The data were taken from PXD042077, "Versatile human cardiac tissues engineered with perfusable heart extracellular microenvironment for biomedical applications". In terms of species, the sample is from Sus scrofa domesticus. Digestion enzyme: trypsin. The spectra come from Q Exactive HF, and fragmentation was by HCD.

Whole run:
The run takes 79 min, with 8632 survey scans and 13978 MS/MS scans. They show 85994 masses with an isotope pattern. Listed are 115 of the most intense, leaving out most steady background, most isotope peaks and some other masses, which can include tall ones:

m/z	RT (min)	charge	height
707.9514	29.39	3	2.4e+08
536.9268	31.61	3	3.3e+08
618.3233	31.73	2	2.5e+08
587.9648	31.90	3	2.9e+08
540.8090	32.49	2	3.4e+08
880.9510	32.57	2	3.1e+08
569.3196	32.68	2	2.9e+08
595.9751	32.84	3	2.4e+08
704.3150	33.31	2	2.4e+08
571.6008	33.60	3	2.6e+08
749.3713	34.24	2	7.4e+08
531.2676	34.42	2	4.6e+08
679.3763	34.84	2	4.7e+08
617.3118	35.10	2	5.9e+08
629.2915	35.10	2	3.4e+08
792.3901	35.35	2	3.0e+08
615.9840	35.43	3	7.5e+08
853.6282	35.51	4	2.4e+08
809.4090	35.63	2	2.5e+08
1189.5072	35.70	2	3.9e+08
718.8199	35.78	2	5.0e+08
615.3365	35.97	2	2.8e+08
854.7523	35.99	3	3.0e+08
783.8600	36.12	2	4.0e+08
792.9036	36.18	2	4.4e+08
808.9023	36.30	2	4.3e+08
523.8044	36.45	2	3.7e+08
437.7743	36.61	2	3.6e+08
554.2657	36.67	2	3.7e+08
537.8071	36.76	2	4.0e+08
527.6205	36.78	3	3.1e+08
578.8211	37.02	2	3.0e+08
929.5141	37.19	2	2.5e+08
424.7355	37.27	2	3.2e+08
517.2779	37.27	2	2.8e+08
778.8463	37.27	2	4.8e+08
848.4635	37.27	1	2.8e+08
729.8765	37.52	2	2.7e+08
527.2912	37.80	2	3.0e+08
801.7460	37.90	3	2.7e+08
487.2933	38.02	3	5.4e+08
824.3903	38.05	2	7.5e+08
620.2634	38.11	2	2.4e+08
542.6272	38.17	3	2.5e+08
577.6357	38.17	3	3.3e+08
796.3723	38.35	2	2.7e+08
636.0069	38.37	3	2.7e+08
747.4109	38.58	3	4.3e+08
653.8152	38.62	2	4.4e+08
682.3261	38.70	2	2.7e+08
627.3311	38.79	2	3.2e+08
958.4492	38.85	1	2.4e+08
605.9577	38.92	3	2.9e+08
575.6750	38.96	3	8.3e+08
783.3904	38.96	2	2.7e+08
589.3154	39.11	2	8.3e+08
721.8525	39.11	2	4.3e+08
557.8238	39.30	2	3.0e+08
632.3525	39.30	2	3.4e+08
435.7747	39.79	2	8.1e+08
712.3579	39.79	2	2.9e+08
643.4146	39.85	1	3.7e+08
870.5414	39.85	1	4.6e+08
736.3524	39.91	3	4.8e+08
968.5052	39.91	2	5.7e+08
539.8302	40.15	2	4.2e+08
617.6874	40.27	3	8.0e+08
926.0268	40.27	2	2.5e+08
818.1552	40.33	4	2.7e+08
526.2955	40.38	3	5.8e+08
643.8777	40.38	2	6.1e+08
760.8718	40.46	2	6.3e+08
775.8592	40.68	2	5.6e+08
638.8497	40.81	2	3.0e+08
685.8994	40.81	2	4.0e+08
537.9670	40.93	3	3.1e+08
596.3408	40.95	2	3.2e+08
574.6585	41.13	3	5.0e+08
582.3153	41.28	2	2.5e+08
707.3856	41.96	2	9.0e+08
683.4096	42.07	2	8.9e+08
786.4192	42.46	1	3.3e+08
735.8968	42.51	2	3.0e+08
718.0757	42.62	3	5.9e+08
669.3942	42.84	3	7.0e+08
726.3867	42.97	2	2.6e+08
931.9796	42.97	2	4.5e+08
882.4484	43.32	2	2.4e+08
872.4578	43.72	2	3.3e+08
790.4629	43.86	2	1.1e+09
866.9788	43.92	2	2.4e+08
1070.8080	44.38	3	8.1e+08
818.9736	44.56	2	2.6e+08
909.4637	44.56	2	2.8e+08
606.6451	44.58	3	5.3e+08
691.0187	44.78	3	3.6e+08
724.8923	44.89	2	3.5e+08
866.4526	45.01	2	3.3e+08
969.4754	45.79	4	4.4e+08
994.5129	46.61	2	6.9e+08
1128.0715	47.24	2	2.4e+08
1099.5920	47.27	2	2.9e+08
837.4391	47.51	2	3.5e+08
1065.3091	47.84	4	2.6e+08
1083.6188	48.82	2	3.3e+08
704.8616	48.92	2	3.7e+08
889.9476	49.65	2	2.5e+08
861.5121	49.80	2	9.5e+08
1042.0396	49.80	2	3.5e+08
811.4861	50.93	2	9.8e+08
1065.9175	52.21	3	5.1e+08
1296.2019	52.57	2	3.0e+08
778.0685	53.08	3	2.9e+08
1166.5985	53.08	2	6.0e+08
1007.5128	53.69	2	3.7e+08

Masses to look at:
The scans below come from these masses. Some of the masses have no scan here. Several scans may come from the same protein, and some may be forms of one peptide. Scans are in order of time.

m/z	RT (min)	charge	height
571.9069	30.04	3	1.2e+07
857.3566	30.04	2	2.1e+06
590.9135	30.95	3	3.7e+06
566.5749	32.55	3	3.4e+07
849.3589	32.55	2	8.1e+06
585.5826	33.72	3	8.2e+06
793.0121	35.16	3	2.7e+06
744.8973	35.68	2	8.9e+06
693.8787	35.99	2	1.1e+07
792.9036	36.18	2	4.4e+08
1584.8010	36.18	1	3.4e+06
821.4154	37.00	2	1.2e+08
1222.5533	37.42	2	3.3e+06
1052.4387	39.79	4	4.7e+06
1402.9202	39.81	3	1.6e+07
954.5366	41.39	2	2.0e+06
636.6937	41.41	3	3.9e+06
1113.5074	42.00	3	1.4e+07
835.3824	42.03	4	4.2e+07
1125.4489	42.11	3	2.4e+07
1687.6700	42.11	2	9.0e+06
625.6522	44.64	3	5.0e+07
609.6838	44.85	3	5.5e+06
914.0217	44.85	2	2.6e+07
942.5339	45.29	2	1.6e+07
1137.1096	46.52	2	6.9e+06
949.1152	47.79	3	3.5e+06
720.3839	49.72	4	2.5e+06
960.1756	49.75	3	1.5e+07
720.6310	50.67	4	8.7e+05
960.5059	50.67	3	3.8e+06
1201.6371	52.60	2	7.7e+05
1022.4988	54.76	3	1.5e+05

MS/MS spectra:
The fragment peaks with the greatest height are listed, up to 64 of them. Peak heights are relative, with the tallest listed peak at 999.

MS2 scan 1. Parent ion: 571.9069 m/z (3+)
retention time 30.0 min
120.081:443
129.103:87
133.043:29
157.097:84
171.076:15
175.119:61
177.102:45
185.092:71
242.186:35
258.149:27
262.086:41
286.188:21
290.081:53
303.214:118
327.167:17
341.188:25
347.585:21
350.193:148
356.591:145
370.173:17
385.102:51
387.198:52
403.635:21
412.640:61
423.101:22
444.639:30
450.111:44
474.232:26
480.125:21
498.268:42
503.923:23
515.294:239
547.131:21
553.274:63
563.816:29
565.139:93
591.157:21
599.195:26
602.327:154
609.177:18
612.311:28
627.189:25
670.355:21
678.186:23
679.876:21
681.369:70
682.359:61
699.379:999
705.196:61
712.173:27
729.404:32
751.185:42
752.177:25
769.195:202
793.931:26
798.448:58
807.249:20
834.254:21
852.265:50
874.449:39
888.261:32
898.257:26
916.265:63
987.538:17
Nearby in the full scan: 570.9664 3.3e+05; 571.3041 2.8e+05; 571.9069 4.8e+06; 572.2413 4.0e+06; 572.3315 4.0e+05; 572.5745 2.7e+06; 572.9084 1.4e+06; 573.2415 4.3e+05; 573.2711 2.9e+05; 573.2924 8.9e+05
First choice: C(+57.02)EC(+57.02)DM(+15.99)GFVPSPDRK
Conf.: almost certain
Other contenders: -
Source protein: a variant or close relative of Fibrillin-1 (FBN1, Q9TV36)
Annotation:
y2	303.214
y4	515.294
y4++	258.149
y5	602.327
y6	699.379
y6++	350.193
y7	798.448
b2	290.081
b3	450.111
b4	565.139
b5	712.173
b6	769.195
b7	916.265
y1-H2O	129.103
y2-NH3	286.188
y4-NH3	498.268
y6-H2O	681.369
y6-H2O++	341.188
b4-H2O	547.131
b6-CH4SO	705.196
b6-H2O	751.185
b7-CH4SO	852.265
b7-H2O	898.257
a1	133.043
a2	262.086
PS-CO internal	157.097
PS internal	185.092
C(+57.02)DM(+15.99) internal	423.101
C(+57.02)DM(+15.99)G internal	480.125
PSPDR internal	553.274
imm. F	120.081

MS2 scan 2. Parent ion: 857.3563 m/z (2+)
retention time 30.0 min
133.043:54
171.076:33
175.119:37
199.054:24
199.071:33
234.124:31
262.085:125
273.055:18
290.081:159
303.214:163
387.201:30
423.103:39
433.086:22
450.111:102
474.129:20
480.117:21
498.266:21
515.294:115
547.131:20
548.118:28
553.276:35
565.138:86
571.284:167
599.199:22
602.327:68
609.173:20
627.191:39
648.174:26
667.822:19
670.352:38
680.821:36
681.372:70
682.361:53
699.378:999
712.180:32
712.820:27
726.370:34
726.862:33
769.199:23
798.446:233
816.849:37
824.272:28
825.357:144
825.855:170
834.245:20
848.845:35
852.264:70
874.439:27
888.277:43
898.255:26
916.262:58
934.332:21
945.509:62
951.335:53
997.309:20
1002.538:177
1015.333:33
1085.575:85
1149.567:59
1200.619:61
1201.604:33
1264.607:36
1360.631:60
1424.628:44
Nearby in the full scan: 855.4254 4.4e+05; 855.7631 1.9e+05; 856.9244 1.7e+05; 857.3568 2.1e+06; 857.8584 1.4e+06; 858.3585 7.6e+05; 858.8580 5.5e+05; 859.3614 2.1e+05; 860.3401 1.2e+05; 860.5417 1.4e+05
Same neutral mass as scan 1, in a different charge state and at about the same time. Recurring here: scan 1's b5, b6, b7, y2, y4, y5, y6 and y7.
First choice: C(+57.02)EC(+57.02)DM(+15.99)GFVPSPDRK
Conf.: almost certain
Other contenders: -
Source protein: a variant or close relative of Fibrillin-1 (FBN1, Q9TV36)
Annotation:
y2	303.214
y4	515.294
y5	602.327
y6	699.378
y7	798.446
y8	945.509
y9	1002.538
y10	1149.567
y11	1264.607
y12	1424.628
y12++	712.820
b2	290.081
b3	450.111
b4	565.138
b5	712.180
b6	769.199
b7	916.262
b8	1015.333
y4-NH3	498.266
y6-H2O	681.372
y10-CH4SO	1085.575
y12-CH4SO	1360.631
y12-CH4SO++	680.821
b4-H2O	547.131
b5-CH4SO	648.174
b7-CH4SO	852.264
b7-H2O	898.255
b8-CH4SO	951.335
a1	133.043
a2	262.085
parent-CH4SO++	825.357
parent-NH3++	848.845
C(+57.02)DM(+15.99) internal	423.103
PSPDR internal	553.276
parent-CH4SO++ M+1	825.855

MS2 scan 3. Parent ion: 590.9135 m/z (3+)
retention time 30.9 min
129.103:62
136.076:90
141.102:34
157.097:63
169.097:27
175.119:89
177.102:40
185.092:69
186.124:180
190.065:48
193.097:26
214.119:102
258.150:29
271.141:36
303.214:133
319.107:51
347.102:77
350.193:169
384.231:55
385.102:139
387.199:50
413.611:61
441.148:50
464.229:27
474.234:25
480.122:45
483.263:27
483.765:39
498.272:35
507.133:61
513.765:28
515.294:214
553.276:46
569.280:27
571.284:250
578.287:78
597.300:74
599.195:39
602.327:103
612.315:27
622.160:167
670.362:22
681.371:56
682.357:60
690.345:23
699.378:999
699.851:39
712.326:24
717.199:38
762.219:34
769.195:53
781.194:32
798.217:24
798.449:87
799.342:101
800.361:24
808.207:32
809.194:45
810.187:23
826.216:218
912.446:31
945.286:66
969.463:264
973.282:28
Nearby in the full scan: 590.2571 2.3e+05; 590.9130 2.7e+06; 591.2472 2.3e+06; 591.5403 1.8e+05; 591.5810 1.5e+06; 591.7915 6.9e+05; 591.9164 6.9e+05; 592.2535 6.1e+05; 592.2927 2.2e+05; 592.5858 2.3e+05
Compared with scan 1, the neutral mass is about 57.02 Da heavier. The peaks in common include scan 1's y2, y4, y4++, y5, y6, y6++ and y7. Moved by the same mass: scan 1's b2 to 347.102, b3 to 507.133, b4 to 622.160, b5 to 769.195, b6 to 826.216.
First choice: (+57.02)-C(+57.02)EC(+57.02)DM(+15.99)GFVPSPDRK
Conf.: more likely than not
Other contenders: -
Source protein: a variant or close relative of Fibrillin-1 (FBN1, Q9TV36), if the peptide is right
Annotation:
y2	303.214
y4	515.294
y4++	258.150
y5	602.327
y6	699.378
y6++	350.193
y7	798.449
b2	347.102
b3	507.133
b4	622.160
b5	769.195
b6	826.216
b7	973.282
y1-H2O	129.103
y4-NH3	498.272
y6-H2O	681.371
y6-NH3	682.357
b6-CH4SO	762.219
b6-H2O	808.207
a1	190.065
a2	319.107
a6	798.217
a7	945.286
PS-CO internal	157.097
PS internal	185.092
C(+57.02)DM(+15.99)G internal	480.122
PSPDR internal	553.276

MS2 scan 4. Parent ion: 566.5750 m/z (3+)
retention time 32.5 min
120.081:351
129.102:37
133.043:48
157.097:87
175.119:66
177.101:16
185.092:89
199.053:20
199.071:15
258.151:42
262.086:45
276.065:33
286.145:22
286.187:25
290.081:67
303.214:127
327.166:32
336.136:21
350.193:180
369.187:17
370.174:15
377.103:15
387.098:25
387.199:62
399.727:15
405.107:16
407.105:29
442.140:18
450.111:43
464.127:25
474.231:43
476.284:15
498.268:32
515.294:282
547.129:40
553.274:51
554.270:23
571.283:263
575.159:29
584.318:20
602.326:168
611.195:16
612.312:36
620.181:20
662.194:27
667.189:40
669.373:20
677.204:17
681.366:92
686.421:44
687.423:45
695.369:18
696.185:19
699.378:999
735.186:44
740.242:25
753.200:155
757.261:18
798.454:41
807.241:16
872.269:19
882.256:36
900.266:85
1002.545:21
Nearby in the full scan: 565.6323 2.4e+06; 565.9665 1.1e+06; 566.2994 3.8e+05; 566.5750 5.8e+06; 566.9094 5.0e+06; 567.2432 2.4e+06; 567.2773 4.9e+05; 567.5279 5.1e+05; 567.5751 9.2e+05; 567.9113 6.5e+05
Relative to scan 2, the neutral mass is about 15.99 Da lighter. Shared peaks include that scan's b2, b3, y2, y4, y5, y6, y7 and y9. Moved by the same mass: scan 2's b5 to 696.185, b6 to 753.200, b7 to 900.266.
First choice: C(+57.02)EC(+57.02)DMGFVPSPDRK
Conf.: almost certain
Other contenders: -
Source protein: a variant or close relative of Fibrillin-1 (FBN1, Q9TV36)
Annotation:
y2	303.214
y4	515.294
y4++	258.151
y5	602.326
y6	699.378
y6++	350.193
y7	798.454
y7++	399.727
y9	1002.545
b2	290.081
b3	450.111
b5	696.185
b6	753.200
b7	900.266
y1-H2O	129.102
y2-NH3	286.187
y4-NH3	498.268
y5-H2O	584.318
y6-H2O	681.366
b4-H2O	547.129
b6-H2O	735.186
b7-H2O	882.256
a1	133.043
a2	262.086
a7	872.269
PS-CO internal	157.097
PS internal	185.092
C(+57.02)D internal	276.065
MGF internal	336.136
PDR internal	369.187
EC(+57.02)D-H2O internal	387.098
EC(+57.02)D internal	405.107
C(+57.02)DM internal	407.105
C(+57.02)DMG internal	464.127
PSPDR internal	553.274
imm. F	120.081

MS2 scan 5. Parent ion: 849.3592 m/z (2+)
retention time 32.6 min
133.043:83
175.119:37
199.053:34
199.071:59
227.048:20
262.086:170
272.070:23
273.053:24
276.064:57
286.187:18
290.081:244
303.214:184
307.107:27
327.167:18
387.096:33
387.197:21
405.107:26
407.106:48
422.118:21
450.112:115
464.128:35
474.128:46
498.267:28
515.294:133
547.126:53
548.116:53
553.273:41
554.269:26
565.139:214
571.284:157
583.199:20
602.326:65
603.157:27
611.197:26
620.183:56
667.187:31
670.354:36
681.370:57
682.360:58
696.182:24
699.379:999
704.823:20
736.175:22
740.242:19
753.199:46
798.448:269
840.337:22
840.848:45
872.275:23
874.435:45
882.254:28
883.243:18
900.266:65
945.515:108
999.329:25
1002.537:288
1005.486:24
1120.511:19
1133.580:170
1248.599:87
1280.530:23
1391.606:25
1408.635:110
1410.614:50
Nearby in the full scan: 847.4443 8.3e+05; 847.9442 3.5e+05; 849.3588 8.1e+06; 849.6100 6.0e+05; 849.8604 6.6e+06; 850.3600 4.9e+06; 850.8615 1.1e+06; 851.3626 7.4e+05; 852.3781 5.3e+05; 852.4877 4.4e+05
The same neutral mass as scan 4, in a different charge state and at about the same time. Recurring here: scan 4's b6, b7, y2, y4, y5, y6, y7 and y9.
First choice: C(+57.02)EC(+57.02)DMGFVPSPDRK
Conf.: almost certain
Other contenders: -
Source protein: a variant or close relative of Fibrillin-1 (FBN1, Q9TV36)
Annotation:
y2	303.214
y4	515.294
y5	602.326
y6	699.379
y7	798.448
y8	945.515
y9	1002.537
y10	1133.580
y11	1248.599
y12	1408.635
y12++	704.823
b2	290.081
b3	450.112
b4	565.139
b5	696.182
b6	753.199
b7	900.266
b8	999.329
y2-NH3	286.187
y4-NH3	498.267
y6-H2O	681.370
y12-NH3	1391.606
b2-H2O	272.070
b4-H2O	547.126
b7-H2O	882.254
a1	133.043
a2	262.086
a3	422.118
a7	872.275
parent-NH3++	840.848
C(+57.02)D internal	276.064
EC(+57.02)D-H2O internal	387.096
EC(+57.02)D internal	405.107
C(+57.02)DM internal	407.106
C(+57.02)DMG internal	464.128
PSPDR internal	553.273

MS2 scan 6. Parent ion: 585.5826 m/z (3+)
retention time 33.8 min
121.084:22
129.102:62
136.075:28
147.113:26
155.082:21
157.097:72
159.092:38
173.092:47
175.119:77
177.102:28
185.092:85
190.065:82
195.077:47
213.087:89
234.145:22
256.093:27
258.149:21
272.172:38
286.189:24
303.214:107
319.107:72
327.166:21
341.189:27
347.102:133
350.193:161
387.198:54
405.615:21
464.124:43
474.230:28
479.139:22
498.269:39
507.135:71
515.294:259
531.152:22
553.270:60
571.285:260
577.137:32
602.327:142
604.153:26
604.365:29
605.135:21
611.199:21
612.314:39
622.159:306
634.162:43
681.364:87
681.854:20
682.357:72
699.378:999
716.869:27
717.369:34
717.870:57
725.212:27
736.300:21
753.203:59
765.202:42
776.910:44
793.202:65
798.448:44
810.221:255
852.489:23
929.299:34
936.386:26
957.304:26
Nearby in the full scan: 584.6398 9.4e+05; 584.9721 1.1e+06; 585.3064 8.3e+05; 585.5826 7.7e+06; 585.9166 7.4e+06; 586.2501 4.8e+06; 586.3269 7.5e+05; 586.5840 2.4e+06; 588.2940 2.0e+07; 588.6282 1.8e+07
Relative to scan 5, this peptide measures about 57.02 Da heavier. The peaks in common include that scan's y2, y4, y5, y6 and y7. Moved by the same mass: scan 5's b2 to 347.102, b3 to 507.135, b4 to 622.159, b5 to 753.203, b6 to 810.221.
First choice: (+57.02)-C(+57.02)EC(+57.02)DMGFVPSPDRK
Conf.: more likely than not
Other contenders: -
Source protein: a variant or close relative of Fibrillin-1 (FBN1, Q9TV36), if the peptide is right
Annotation:
y1	147.113
y2	303.214
y4	515.294
y4++	258.149
y5	602.327
y6	699.378
y6++	350.193
y7	798.448
b2	347.102
b3	507.135
b4	622.159
b5	753.203
b6	810.221
y1-H2O	129.102
y2-NH3	286.189
y4-NH3	498.269
y6-H2O	681.364
y6-NH3	682.357
y6-H2O++	341.189
b4-H2O	604.153
a1	190.065
a2	319.107
a3	479.139
PS-CO internal	157.097
PS internal	185.092
PD internal	213.087
C(+57.02)DMG internal	464.124
PSPDR internal	553.270

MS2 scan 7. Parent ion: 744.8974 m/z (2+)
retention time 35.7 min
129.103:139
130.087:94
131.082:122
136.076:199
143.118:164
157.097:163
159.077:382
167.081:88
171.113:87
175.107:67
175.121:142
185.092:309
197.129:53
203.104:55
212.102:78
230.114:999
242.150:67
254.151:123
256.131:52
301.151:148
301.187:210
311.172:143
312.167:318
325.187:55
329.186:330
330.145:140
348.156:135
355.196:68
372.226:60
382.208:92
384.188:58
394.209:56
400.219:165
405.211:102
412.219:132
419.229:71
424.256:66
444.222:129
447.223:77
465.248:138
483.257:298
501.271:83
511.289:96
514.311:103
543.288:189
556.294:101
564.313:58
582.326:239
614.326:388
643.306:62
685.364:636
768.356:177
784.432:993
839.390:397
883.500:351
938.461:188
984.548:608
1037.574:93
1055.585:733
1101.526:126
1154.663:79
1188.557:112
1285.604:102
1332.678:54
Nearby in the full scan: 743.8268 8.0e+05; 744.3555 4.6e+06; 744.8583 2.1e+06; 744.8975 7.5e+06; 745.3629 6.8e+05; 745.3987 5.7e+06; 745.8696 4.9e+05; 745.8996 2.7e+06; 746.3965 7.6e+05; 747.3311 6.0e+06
First choice: no reliable match

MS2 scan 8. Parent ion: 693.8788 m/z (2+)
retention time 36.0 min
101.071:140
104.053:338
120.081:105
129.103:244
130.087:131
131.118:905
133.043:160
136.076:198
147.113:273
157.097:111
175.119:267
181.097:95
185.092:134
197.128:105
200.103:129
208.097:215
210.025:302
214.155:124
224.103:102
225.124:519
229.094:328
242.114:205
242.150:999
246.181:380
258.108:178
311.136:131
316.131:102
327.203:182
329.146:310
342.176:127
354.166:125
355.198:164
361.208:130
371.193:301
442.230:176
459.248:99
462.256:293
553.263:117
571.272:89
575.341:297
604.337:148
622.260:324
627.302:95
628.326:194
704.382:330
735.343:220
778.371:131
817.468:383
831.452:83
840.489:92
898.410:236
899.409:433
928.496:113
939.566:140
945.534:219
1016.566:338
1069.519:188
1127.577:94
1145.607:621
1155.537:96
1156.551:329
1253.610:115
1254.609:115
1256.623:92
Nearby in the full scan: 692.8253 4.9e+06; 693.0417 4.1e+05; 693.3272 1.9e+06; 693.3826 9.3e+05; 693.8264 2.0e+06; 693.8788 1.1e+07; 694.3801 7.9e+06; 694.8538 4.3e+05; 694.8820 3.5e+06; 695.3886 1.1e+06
First choice: LQEAQLELTDVK
Conf.: almost certain
Other contenders: -
Source protein: Protein phosphatase 1 regulatory subunit (PPP1R12B, A0A8W4FBB2)
Annotation:
y1	147.113
y2	246.181
y3	361.208
y4	462.256
y5	575.341
y6	704.382
y7	817.468
y8	945.534
y9	1016.566
y10	1145.607
b2	242.150
b3	371.193
b4	442.230
y1-H2O	129.103
y1-NH3	130.087
y8-NH3	928.496
y11-H2O++	628.326
b2-NH3	225.124
b3-NH3	354.166
b5-NH3	553.263
a2	214.155
AQ internal	200.103
QE internal	258.108
QEA-H2O internal	311.136
QEA internal	329.146
imm. Q	101.071
Probably co-isolated: MPSGLYLGTC(+57.02)ER/2 at m/z 692.32, with y1 175.119, b3 316.131, y5 622.260, y6 735.343, y7 898.410

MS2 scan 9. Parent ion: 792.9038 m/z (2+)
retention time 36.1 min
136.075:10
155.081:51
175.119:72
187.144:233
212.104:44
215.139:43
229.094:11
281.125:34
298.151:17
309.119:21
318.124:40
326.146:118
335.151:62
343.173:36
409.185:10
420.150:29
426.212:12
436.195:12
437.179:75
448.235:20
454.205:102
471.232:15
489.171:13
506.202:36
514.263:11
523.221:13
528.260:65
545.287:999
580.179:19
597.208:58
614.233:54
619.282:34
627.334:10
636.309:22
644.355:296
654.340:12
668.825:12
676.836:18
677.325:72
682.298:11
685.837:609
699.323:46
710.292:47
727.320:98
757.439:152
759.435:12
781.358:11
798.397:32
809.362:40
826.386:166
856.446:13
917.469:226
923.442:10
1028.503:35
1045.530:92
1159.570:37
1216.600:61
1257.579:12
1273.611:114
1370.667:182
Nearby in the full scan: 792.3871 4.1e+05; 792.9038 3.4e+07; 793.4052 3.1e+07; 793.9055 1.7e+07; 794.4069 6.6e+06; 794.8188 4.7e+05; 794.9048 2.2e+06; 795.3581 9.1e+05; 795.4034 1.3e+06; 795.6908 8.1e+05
First choice: TLPGGNQC(+57.02)IVPIC(+57.02)R
Conf.: almost certain
Other contenders: -
Source protein: Fibrillin-1 (FBN1, Q9TV36)
Annotation:
y1	175.119
y2	335.151
y3	448.235
y4	545.287
y5	644.355
y6	757.439
y7	917.469
y8	1045.530
y9	1159.570
y10	1216.600
y11	1273.611
y12	1370.667
y12++	685.837
b2	215.139
y2-NH3	318.124
y4-NH3	528.260
y5-NH3	627.334
y8-NH3	1028.503
y12-NH3++	677.325
b9-H2O	923.442
a2	187.144
PG internal	155.081
PGG internal	212.104
GGN internal	229.094
PGGN internal	326.146
PGGNQ internal	454.205
PGGNQC(+57.02) internal	614.233

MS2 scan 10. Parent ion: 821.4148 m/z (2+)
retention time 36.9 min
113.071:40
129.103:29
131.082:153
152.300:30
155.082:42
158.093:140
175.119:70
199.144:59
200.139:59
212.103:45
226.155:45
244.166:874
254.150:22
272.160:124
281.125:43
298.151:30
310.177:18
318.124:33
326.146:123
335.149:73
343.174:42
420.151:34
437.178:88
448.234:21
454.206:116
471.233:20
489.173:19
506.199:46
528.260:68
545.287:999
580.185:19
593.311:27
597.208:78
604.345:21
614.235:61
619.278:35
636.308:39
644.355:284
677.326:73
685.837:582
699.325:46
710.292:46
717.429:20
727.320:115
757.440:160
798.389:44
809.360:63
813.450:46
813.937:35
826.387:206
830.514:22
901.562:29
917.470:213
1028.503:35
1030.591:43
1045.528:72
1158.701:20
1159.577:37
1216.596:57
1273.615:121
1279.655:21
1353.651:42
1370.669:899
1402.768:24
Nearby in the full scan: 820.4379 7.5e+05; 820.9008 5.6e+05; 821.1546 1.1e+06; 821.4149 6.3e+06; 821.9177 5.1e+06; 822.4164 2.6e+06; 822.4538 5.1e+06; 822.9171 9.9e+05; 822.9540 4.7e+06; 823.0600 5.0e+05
Relative to scan 9, the neutral mass is about 57.02 Da heavier. The peaks in common include scan 9's y6, y7, y8, y9, y10, y11, y12 and y12++. Moved by the same mass: that scan's b2 to 272.160.
First choice: (+57.02)-TLPGGNQC(+57.02)IVPIC(+57.02)R
Conf.: about even
Other contenders: -
Source protein: Fibrillin-1 (FBN1, Q9TV36), if the peptide is right
Annotation:
y1	175.119
y2	335.149
y3	448.234
y4	545.287
y5	644.355
y6	757.440
y7	917.470
y8	1045.528
y9	1159.577
y10	1216.596
y11	1273.615
y12	1370.669
y12++	685.837
b2	272.160
y1-NH3	158.093
y2-NH3	318.124
y4-NH3	528.260
y8-NH3	1028.503
y12-NH3	1353.651
y12-NH3++	677.326
b2-H2O	254.150
a1	131.082
a2	244.166
PG internal	155.082
PGG internal	212.103
PGGN internal	326.146
PGGNQ internal	454.206
PGGNQC(+57.02) internal	614.235

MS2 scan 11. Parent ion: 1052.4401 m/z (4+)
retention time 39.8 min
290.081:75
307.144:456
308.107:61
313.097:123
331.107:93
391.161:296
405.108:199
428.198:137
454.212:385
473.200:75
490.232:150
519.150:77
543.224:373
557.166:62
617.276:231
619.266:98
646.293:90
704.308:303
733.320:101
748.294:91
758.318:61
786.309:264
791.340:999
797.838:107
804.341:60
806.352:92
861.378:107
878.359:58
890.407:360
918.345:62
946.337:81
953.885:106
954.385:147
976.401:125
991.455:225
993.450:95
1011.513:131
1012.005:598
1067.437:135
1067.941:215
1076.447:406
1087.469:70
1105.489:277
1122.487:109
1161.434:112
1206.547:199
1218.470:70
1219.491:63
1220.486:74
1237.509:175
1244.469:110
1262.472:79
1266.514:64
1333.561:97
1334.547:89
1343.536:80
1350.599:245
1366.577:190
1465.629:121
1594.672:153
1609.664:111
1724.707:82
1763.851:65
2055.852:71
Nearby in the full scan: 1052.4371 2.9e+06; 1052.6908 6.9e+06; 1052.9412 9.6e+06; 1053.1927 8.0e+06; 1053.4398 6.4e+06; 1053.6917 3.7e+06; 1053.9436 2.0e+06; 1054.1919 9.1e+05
First choice: FNEVSQKC(+57.02)EDIDEC(+57.02)STIPGIC(+57.02)DGGEC(+57.02)TNTVSSYFC(+57.02)K
Conf.: almost certain
Other contenders: -
Source protein: Fibrillin-1 (FBN1, Q9TV36)
Annotation:
y2	307.144
y3	454.212
y4	617.276
y5	704.308
y6	791.340
y7	890.407
y8	991.455
y9	1105.489
y10	1206.547
y11	1366.577
y14	1609.664
y15	1724.707
y19++	1076.447
b3	391.161
b4	490.232
b8	993.450
b9	1122.487
b10	1237.509
b10++	619.266
b11	1350.599
b12	1465.629
b12++	733.320
b13	1594.672
b13++	797.838
b17	2055.852
y19-H2O++	1067.437
b4-NH3	473.200
b10-NH3	1220.486
b11-NH3	1333.561
C(+57.02)E internal	290.081
FC(+57.02) internal	308.107
C(+57.02)ED internal	405.108
PGIC(+57.02) internal	428.198
PGIC(+57.02)D internal	543.224
y19-H2O++ M+1	1067.941

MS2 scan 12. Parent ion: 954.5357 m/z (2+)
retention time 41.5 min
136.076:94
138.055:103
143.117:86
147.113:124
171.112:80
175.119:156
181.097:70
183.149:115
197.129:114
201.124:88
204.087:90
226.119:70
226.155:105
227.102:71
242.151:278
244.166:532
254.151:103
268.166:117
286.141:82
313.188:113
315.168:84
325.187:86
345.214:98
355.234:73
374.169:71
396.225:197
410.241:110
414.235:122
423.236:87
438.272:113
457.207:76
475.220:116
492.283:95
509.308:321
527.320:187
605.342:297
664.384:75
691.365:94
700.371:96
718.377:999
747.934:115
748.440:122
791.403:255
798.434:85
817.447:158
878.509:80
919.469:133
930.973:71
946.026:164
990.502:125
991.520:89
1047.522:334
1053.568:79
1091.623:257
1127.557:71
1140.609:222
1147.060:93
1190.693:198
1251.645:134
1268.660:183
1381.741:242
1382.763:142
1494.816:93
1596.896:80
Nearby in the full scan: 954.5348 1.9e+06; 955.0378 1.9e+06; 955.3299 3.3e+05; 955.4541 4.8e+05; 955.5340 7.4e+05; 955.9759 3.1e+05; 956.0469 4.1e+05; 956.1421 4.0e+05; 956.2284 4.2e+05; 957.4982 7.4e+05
First choice: AAVATLLQSVHVPEFTPK
Conf.: almost certain
Other contenders: -
Source protein: Ubiquitin-like modifier-activating enzyme 1 (UBA1, A0A0B8RZ10)
Annotation:
y1	147.113
y2	244.166
y3	345.214
y4	492.283
y6	718.377
y7	817.447
y9	1053.568
y10	1140.609
y11	1268.660
y12	1381.741
b3	242.151
b4	313.188
b5	414.235
b6	527.320
b11	1091.623
b12	1190.693
y2-H2O	226.155
y6-H2O	700.371
y11-NH3	1251.645
b5-H2O	396.225
b6-H2O	509.308
parent-NH3++	946.026
AV-CO internal	143.117
AV internal	171.112
VP internal	197.129
PE internal	227.102
QSV internal	315.168
LLQ internal	355.234
PEF internal	374.169
SVHV internal	423.236
PEFT internal	475.220

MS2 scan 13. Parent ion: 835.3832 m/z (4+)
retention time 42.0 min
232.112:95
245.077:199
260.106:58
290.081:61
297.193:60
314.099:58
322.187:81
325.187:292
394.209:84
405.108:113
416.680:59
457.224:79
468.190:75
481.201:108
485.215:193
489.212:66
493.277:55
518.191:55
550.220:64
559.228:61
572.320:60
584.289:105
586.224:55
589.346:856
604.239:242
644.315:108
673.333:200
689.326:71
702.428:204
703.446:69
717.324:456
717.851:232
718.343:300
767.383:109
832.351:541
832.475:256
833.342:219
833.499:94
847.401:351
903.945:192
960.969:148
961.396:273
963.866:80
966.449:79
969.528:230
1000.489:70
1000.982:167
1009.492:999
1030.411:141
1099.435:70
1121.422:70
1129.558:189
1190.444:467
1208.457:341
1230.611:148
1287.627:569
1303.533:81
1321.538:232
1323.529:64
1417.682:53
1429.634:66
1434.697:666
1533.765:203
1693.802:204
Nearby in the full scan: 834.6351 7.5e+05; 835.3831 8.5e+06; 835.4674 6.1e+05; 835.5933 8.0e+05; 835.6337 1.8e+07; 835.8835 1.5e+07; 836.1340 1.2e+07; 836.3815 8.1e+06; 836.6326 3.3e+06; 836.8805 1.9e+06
First choice: KAC(+57.02)EDIDEC(+57.02)SLPNIC(+57.02)VFGTC(+57.02)H(+15.99)NLPGLFR
Conf.: about even
Other contenders: -
Source protein: a variant or close relative of Fibrillin-1 (FBN1, Q9TV36), if the peptide is right
Annotation:
y2	322.187
y5	589.346
y6	702.428
y8	969.528
y9	1129.558
y10	1230.611
y11	1287.627
y11++	644.315
y12	1434.697
y12++	717.851
y13	1533.765
y13++	767.383
y14	1693.802
y14++	847.401
y15++	903.945
y16++	960.969
y17++	1009.492
y17+++	673.333
b4	489.212
b5	604.239
b6	717.324
b7	832.351
b7++	416.680
b8	961.396
b8++	481.201
b9	1121.422
b10	1208.457
b11	1321.538
y5-NH3	572.320
y17-H2O++	1000.489
y17-NH3++	1000.982
b5-H2O	586.224
b10-H2O	1190.444
b11-H2O	1303.533
a6	689.326
C(+57.02)V-CO internal	232.112
ED internal	245.077
C(+57.02)V internal	260.106
C(+57.02)E internal	290.081
LPN internal	325.187
C(+57.02)ED internal	405.108
PNIC(+57.02) internal	485.215
C(+57.02)EDI internal	518.191
PNIC(+57.02)V internal	584.289

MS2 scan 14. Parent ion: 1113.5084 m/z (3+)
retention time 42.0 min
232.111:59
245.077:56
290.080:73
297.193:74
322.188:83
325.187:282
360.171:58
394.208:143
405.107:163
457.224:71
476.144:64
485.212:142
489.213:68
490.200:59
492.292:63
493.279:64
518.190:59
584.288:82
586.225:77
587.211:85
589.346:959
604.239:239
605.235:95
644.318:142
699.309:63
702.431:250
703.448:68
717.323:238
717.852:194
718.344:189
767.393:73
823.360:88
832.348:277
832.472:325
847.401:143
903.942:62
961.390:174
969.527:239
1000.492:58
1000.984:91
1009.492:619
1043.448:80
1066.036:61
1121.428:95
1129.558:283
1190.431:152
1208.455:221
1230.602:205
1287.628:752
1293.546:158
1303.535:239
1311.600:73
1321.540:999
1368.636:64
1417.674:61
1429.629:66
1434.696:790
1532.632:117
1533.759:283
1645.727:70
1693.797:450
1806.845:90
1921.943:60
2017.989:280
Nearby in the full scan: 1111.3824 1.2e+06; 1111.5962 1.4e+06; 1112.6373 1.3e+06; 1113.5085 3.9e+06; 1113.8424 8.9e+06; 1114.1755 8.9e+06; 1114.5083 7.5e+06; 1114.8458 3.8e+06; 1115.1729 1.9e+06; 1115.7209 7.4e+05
First choice: KAC(+57.02)EDIDEC(+57.02)SLPNIC(+57.02)VFGTC(+57.02)H(+15.99)NLPGLFR
Conf.: less likely
Other contenders: KAC(+57.02)EDIDEC(+57.02)SLPNIC(+57.02)VFGTC(+57.02)HNLP(+15.99)GLFR - less likely
The peaks do not settle the modification site.
Source protein: a variant or close relative of Fibrillin-1 (FBN1, Q9TV36), if the peptide is right
Annotation for the leading candidate:
y2	322.188
y4	492.292
y5	589.346
y6	702.431
y8	969.527
y9	1129.558
y10	1230.602
y11	1287.628
y11++	644.318
y12	1434.696
y12++	717.852
y13	1533.759
y13++	767.393
y14	1693.797
y14++	847.401
y15++	903.942
y17	2017.989
y17++	1009.492
y18++	1066.036
y22++	1311.600
b3	360.171
b4	489.213
b5	604.239
b6	717.323
b7	832.348
b8	961.390
b9	1121.428
b10	1208.455
b11	1321.540
b13	1532.632
b14	1645.727
b14++	823.360
y12-NH3	1417.674
y17-H2O++	1000.492
y17-NH3++	1000.984
b5-H2O	586.225
b5-NH3	587.211
b6-H2O	699.309
b11-H2O	1303.535
a11	1293.546
ED internal	245.077
C(+57.02)E internal	290.080
LPN internal	325.187
C(+57.02)ED internal	405.107
AC(+57.02)ED internal	476.144
EC(+57.02)SL internal	490.200
C(+57.02)EDI internal	518.190
PNIC(+57.02)V internal	584.288

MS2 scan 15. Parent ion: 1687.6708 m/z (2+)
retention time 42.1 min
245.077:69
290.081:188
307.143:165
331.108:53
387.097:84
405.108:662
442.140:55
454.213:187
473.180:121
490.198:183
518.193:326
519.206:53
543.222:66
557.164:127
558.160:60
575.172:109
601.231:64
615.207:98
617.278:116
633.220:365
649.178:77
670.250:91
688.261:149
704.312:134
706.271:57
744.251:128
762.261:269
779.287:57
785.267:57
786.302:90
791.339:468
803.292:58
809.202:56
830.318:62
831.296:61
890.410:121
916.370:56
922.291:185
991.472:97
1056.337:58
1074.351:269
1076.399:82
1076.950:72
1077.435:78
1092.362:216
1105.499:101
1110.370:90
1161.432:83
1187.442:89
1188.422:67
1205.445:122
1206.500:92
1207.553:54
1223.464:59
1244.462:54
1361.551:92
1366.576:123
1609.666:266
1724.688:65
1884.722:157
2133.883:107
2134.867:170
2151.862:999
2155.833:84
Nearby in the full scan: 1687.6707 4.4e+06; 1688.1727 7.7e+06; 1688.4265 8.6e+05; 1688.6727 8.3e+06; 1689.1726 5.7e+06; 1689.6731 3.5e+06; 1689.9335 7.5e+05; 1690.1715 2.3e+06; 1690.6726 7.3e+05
Against scan 11, this peptide measures about 832.40 Da lighter. Shared peaks include that scan's y4, y5, y6, y7, y9, y11, y14 and y15. Moved by the same mass: that scan's b9 to 290.081 (b2 here), b10 to 405.108 (b3 here), b11 to 518.193 (b4 here), b12 to 633.220 (b5 here), b13 to 762.261 (b6 here).
First choice: C(+57.02)EDIDEC(+57.02)STIPGIC(+57.02)DGGEC(+57.02)TNTVSSYFC(+57.02)K
Conf.: almost certain
Other contenders: -
Source protein: Fibrillin-1 (FBN1, Q9TV36)
Annotation:
y2	307.143
y3	454.213
y4	617.278
y5	704.312
y6	791.339
y7	890.410
y9	1105.499
y11	1366.576
y14	1609.666
y15	1724.688
y16	1884.722
y19	2151.862
b2	290.081
b3	405.108
b4	518.193
b5	633.220
b6	762.261
b7	922.291
b9	1110.370
b10	1223.464
y19-H2O	2133.883
y19-NH3	2134.867
b3-H2O	387.097
b5-H2O	615.207
b6-H2O	744.251
b9-H2O	1092.362
b10-H2O	1205.445
a4	490.198
ED internal	245.077
PGIC(+57.02)D internal	543.222

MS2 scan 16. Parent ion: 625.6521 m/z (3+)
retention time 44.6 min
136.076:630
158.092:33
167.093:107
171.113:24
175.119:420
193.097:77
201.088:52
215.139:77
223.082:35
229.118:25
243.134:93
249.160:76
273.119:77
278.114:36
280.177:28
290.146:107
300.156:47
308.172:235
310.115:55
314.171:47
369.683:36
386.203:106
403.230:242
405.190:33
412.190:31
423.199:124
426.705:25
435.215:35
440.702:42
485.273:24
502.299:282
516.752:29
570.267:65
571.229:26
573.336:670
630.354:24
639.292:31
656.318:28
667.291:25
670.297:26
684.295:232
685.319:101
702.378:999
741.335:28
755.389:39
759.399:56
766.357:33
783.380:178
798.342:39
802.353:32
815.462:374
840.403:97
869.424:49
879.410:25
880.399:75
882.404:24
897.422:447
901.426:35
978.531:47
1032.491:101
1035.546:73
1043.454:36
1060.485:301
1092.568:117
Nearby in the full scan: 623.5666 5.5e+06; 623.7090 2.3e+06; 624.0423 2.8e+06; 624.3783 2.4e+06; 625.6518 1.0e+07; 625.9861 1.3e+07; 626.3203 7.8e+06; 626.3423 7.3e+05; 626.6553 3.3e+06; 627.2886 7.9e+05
First choice: SVFSSADSAAHLETSPLR
Conf.: about even
Other contenders: -
Source protein: AP-1 complex subunit mu-2 (A0A8D0PZR3), if the peptide is right
Annotation:
y1	175.119
y5	573.336
y6	702.378
y7	815.462
y1-NH3	158.092

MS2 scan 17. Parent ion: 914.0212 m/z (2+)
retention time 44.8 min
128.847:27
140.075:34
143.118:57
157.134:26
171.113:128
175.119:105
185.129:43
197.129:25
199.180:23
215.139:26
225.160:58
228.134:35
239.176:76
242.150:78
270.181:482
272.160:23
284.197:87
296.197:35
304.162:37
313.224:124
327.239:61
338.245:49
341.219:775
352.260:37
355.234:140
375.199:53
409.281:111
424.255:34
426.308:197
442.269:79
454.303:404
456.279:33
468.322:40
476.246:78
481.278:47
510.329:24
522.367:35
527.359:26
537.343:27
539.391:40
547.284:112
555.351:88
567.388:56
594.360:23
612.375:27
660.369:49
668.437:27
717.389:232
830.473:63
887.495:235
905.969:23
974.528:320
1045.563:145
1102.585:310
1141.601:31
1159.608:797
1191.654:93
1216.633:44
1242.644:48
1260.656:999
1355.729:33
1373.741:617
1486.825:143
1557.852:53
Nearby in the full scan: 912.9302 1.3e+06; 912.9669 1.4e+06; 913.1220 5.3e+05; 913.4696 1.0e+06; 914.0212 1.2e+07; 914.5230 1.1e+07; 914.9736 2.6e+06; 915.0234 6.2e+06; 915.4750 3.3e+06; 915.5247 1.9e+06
First choice: GLVAIITGGASGLGLATAER
Conf.: almost certain
Other contenders: -
Source protein: 3-hydroxyacyl-CoA dehydrogenase type-2 (HSD17B10, A0A8D1WB63)
Annotation:
y1	175.119
y2	304.162
y3	375.199
y4	476.246
y5	547.284
y6	660.369
y7	717.389
y8	830.473
y9	887.495
y10	974.528
y11	1045.563
y12	1102.585
y13	1159.608
y14	1260.656
y15	1373.741
y16	1486.825
y17	1557.852
b2	171.113
b3	270.181
b4	341.219
b5	454.303
b6	567.388
b7	668.437
y13-H2O	1141.601
y14-H2O	1242.644
y15-H2O	1355.729
a2	143.118
a4	313.224
a5	426.308
a6	539.391
AI-CO internal	157.134
AI internal	185.129
IT-H2O internal	197.129
IT internal	215.139
GLG internal	228.134
GLA internal	242.150
ITG internal	272.160
LVA internal	284.197
LGLA internal	355.234

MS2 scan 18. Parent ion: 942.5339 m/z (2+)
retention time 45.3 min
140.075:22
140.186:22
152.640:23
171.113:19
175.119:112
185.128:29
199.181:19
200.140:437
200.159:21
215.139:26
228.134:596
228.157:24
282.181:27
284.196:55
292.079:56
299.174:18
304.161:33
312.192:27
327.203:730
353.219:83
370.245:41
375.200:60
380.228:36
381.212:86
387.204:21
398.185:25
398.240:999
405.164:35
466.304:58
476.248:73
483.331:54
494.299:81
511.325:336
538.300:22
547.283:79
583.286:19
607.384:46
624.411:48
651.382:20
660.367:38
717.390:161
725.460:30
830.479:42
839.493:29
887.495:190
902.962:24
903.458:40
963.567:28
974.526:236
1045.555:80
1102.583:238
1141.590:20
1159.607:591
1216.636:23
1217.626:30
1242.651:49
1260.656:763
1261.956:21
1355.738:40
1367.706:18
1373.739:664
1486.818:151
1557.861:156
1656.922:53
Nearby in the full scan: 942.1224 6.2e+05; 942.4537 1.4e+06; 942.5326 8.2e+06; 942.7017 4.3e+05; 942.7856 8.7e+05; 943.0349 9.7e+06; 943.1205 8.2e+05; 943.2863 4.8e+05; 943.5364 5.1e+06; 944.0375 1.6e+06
Compared with scan 17, the neutral mass is about 57.03 Da heavier. The peaks in common include scan 17's y10, y11, y12, y13, y14, y15, y16 and y17. Shifted by that mass: scan 17's b2 to 228.134, b3 to 327.203, b4 to 398.240, b5 to 511.325, b6 to 624.411.
First choice: (+57.02)-GLVAIITGGASGLGLATAER
Conf.: about even
Other contenders: -
Source protein: 3-hydroxyacyl-CoA dehydrogenase type-2 (HSD17B10, A0A8D1WB63), if the peptide is right
Annotation:
y1	175.119
y2	304.161
y3	375.200
y4	476.248
y5	547.283
y6	660.367
y7	717.390
y8	830.479
y9	887.495
y10	974.526
y11	1045.555
y12	1102.583
y13	1159.607
y14	1260.656
y15	1373.739
y16	1486.818
y17	1557.861
y18	1656.922
b2	228.134
b3	327.203
b4	398.240
b5	511.325
b6	624.411
b7	725.460
b9	839.493
y13-H2O	1141.590
y14-H2O	1242.651
y15-H2O	1355.738
b4-H2O	380.228
a2	200.140
a4	370.245
a5	483.331
VA internal	171.113
AI internal	185.128
IT internal	215.139
LVA internal	284.196

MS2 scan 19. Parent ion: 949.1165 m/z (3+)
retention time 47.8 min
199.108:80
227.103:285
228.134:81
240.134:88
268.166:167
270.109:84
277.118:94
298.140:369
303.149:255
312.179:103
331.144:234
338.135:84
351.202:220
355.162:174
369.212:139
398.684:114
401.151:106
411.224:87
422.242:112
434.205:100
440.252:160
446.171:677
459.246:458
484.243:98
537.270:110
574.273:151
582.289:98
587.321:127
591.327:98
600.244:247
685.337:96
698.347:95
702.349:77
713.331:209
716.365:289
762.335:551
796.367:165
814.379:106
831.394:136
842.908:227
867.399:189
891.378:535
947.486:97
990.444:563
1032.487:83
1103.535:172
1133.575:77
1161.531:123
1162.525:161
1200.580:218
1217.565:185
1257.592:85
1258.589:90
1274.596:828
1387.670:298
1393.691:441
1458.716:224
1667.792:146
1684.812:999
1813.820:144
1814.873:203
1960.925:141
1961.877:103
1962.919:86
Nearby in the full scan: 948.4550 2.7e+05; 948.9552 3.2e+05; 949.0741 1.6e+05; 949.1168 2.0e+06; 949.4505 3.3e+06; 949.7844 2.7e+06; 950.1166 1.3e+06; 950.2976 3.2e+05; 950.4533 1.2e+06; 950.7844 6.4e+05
First choice: (+57.02)-IC(+57.02)DPGLTAFEPEALGNLVEGMDFHR
Conf.: highly likely
Other contenders: -
Source protein: Calcium/calmodulin-dependent protein kinase type II subunit delta (CAMK2D, Q95266)
Annotation:
y2	312.179
y3	459.246
y4	574.273
y6	762.335
y7	891.378
y8	990.444
y9	1103.535
y10	1217.565
y11	1274.596
y12	1387.670
y13	1458.716
y15	1684.812
y15++	842.908
y17	1960.925
y22++	1200.580
b2	331.144
b3	446.171
b5	600.244
b6	713.331
b7	814.379
b9	1032.487
b10	1161.531
b11	1258.589
y12-H2O++	685.337
y15-NH3	1667.792
b7-H2O	796.367
b8-H2O	867.399
a2	303.149
EP-CO internal	199.108
EP internal	227.103
NL internal	228.134
PGL internal	268.166
DPG internal	270.109
FE internal	277.118
PEA internal	298.140
PGLT internal	369.212
PEAL internal	411.224
PGLTA internal	440.252
PEALGN internal	582.289
PGLTAF internal	587.321
b10 M+1	1162.525

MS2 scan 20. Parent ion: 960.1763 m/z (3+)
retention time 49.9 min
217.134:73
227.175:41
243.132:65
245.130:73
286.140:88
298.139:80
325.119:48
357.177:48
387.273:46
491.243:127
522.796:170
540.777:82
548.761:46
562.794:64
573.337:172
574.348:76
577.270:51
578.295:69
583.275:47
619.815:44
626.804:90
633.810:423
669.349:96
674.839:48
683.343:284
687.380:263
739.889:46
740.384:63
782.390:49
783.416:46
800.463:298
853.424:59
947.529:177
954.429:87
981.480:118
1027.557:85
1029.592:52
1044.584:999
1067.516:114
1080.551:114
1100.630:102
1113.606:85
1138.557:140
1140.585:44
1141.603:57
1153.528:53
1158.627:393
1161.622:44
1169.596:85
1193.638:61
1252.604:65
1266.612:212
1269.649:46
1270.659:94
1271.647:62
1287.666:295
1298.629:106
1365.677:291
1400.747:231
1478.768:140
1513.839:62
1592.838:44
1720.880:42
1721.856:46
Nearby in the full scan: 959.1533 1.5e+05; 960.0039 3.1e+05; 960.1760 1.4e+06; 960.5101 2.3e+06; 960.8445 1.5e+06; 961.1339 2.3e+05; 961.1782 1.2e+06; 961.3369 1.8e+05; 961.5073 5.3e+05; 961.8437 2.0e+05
First choice: LGDPAEYAHLAQVIIENPFLNGEVIR
Conf.: almost certain
Other contenders: -
Source protein: 3-hydroxyacyl-CoA dehydrogenase type-2 (HSD17B10, A0A8D1WB63)
Annotation:
y3	387.273
y5	573.337
y6	687.380
y7	800.463
y8	947.529
y9	1044.584
y9++	522.796
y10	1158.627
y11	1287.666
y12	1400.747
y13	1513.839
b3	286.140
b6	583.275
b9	954.429
b10	1067.516
b11	1138.557
b12	1266.612
b12++	633.810
b13	1365.677
b13++	683.343
b14	1478.768
b14++	739.889
b16	1720.880
y9-NH3	1027.557
y10-NH3	1141.603
y11-H2O	1269.649
PF-CO internal	217.134
II internal	227.175
IE internal	243.132
PF internal	245.130
PAE internal	298.139
IEN internal	357.177
b14++ M+1	740.384

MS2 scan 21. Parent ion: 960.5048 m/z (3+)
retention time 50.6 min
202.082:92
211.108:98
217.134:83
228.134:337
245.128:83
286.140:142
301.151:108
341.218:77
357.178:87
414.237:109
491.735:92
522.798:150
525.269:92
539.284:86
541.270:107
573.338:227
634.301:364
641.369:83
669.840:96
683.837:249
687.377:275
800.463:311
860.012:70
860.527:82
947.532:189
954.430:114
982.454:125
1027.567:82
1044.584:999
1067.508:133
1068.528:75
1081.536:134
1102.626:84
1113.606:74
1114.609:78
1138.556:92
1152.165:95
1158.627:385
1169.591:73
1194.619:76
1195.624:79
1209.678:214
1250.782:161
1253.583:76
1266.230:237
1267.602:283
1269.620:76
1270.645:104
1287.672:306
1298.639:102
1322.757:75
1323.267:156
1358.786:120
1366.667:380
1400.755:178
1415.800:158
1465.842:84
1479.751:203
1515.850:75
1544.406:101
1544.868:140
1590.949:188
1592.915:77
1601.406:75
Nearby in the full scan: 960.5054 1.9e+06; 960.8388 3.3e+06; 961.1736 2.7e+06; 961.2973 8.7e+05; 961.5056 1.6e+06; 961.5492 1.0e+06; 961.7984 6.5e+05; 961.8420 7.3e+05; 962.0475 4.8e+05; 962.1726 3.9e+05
Against scan 20, the neutral mass is about 0.99 Da heavier. Recurring here: scan 20's y6, y7, y8, y9, y9++, y10, y11 and y12. Shifted by that mass, divided by the ion's charge: scan 20's b12 to 1267.602, b12++ to 634.301, b13 to 1366.667, b13++ to 683.837, b14 to 1479.751.
First choice: LGDPAEYAHLAQ(+0.98)VIIENPFLNGEVIR
Conf.: almost certain
Other contenders: -
Source protein: 3-hydroxyacyl-CoA dehydrogenase type-2 (HSD17B10, A0A8D1WB63)
Annotation:
y5	573.338
y6	687.377
y7	800.463
y8	947.532
y9	1044.584
y9++	522.798
y10	1158.627
y11	1287.672
y12	1400.755
b3	286.140
b9	954.430
b10	1067.508
b11	1138.556
b12	1267.602
b12++	634.301
b13	1366.667
b13++	683.837
b14	1479.751
y9-NH3	1027.567
y11-NH3	1270.645
PF-CO internal	217.134
LN internal	228.134
PF internal	245.128
IEN internal	357.178

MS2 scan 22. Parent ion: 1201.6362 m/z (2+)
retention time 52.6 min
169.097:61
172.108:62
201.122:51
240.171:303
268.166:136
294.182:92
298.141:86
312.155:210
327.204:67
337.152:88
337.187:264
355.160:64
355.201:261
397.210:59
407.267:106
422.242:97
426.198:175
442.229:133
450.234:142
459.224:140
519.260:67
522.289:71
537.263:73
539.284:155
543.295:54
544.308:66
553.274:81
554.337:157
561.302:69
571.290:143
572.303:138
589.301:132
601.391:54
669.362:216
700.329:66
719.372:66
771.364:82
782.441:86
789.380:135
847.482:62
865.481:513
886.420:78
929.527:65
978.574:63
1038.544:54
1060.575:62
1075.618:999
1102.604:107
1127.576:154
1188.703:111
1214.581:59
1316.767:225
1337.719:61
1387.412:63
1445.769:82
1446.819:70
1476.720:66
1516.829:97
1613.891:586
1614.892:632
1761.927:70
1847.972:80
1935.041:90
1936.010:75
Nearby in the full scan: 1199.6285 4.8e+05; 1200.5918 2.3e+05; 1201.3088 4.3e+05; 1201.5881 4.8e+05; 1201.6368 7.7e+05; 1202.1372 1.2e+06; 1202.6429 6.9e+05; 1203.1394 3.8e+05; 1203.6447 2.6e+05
First choice: EAPGISSFPAEGAIPLPVDFLFK
Conf.: almost certain
Other contenders: -
Source protein: Microtubule-associated protein (MAPT, A0A286ZJ75)
Annotation:
y2	294.182
y3	407.267
y4	554.337
y5	669.362
y7	865.481
y8	978.574
y9	1075.618
y10	1188.703
y12	1316.767
y14	1516.829
y15	1613.891
y17	1847.972
y18	1935.041
b3	298.141
b4	355.160
b8	789.380
b9	886.420
b13	1214.581
y7-H2O	847.482
b4-H2O	337.152
b5-H2O	450.234
b6-H2O	537.263
b8-H2O	771.364
AP internal	169.097
IS internal	201.122
PGI internal	268.166
PVD internal	312.155
PGIS internal	355.201
PAEGA internal	426.198
PGISS internal	442.229
PVDF internal	459.224
PAEGAI internal	539.284
PGISSF internal	589.301
y15 M+1	1614.892

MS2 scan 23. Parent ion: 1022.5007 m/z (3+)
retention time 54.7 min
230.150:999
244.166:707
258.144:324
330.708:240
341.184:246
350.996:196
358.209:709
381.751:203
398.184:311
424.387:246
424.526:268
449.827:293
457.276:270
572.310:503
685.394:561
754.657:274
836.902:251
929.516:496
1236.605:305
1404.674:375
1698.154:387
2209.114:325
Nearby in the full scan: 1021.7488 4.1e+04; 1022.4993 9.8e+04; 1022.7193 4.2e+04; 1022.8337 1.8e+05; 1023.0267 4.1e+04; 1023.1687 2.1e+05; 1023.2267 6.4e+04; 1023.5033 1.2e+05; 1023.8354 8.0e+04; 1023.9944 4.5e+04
First choice: unassigned

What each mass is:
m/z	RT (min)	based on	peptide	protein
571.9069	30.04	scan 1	C(+57.02)EC(+57.02)DM(+15.99)GFVPSPDRK	a variant or close relative of FBN1
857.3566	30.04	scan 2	C(+57.02)EC(+57.02)DM(+15.99)GFVPSPDRK	a variant or close relative of FBN1
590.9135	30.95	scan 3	(+57.02)-C(+57.02)EC(+57.02)DM(+15.99)GFVPSPDRK (uncertain)	a variant or close relative of FBN1, if the peptide is right
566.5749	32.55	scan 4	C(+57.02)EC(+57.02)DMGFVPSPDRK	a variant or close relative of FBN1
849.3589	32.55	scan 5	C(+57.02)EC(+57.02)DMGFVPSPDRK	a variant or close relative of FBN1
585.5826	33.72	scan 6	(+57.02)-C(+57.02)EC(+57.02)DMGFVPSPDRK (uncertain)	a variant or close relative of FBN1, if the peptide is right
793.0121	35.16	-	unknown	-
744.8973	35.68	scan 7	unknown	-
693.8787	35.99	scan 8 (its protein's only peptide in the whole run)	LQEAQLELTDVK	PPP1R12B (rests on one peptide)
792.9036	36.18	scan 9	TLPGGNQC(+57.02)IVPIC(+57.02)R	FBN1
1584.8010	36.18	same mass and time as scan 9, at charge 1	TLPGGNQC(+57.02)IVPIC(+57.02)R	FBN1
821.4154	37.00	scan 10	(+57.02)-TLPGGNQC(+57.02)IVPIC(+57.02)R (uncertain)	FBN1, if the peptide is right
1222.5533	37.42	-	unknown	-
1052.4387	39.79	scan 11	FNEVSQKC(+57.02)EDIDEC(+57.02)STIPGIC(+57.02)DGGEC(+57.02)TNTVSSYFC(+57.02)K	FBN1
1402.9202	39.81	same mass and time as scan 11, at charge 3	FNEVSQKC(+57.02)EDIDEC(+57.02)STIPGIC(+57.02)DGGEC(+57.02)TNTVSSYFC(+57.02)K	FBN1
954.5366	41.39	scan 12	AAVATLLQSVHVPEFTPK	UBA1
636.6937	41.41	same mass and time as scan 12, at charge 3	AAVATLLQSVHVPEFTPK	UBA1
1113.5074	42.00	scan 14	KAC(+57.02)EDIDEC(+57.02)SLPNIC(+57.02)VFGTC(+57.02)H(+15.99)NLPGLFR (only a guess)	a variant or close relative of FBN1, if the peptide is right
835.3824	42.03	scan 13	KAC(+57.02)EDIDEC(+57.02)SLPNIC(+57.02)VFGTC(+57.02)H(+15.99)NLPGLFR (uncertain)	a variant or close relative of FBN1, if the peptide is right
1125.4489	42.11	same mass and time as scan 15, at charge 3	C(+57.02)EDIDEC(+57.02)STIPGIC(+57.02)DGGEC(+57.02)TNTVSSYFC(+57.02)K	FBN1
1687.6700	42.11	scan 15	C(+57.02)EDIDEC(+57.02)STIPGIC(+57.02)DGGEC(+57.02)TNTVSSYFC(+57.02)K	FBN1
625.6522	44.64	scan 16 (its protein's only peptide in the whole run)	SVFSSADSAAHLETSPLR (uncertain)	AP-1 complex subunit mu-2 (A0A8D0PZR3), if the peptide is right (rests on one peptide)
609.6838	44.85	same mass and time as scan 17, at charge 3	GLVAIITGGASGLGLATAER	HSD17B10
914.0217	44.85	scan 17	GLVAIITGGASGLGLATAER	HSD17B10
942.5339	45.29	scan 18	(+57.02)-GLVAIITGGASGLGLATAER (uncertain)	HSD17B10, if the peptide is right
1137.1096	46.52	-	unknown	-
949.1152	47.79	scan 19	(+57.02)-IC(+57.02)DPGLTAFEPEALGNLVEGMDFHR	CAMK2D
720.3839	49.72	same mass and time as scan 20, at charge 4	LGDPAEYAHLAQVIIENPFLNGEVIR	HSD17B10
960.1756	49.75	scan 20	LGDPAEYAHLAQVIIENPFLNGEVIR	HSD17B10
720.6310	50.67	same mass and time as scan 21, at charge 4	LGDPAEYAHLAQ(+0.98)VIIENPFLNGEVIR	HSD17B10
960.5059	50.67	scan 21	LGDPAEYAHLAQ(+0.98)VIIENPFLNGEVIR	HSD17B10
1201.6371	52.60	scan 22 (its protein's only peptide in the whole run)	EAPGISSFPAEGAIPLPVDFLFK	MAPT (rests on one peptide)
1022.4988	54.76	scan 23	unknown	-

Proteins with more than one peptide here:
- Scans 1, 2, 4, 5, 9, 11 and 15: 4 peptides of Fibrillin-1 (FBN1, Q9TV36) or of its close relatives. Scans 3, 6, 10, 13 and 14 may belong here too.
- Scans 17, 20 and 21: 2 peptides of 3-hydroxyacyl-CoA dehydrogenase type-2 (HSD17B10, A0A8D1WB63). These scans cover residues 42-61 and 259-284 of its 293 residues. Scan 18 may belong here too.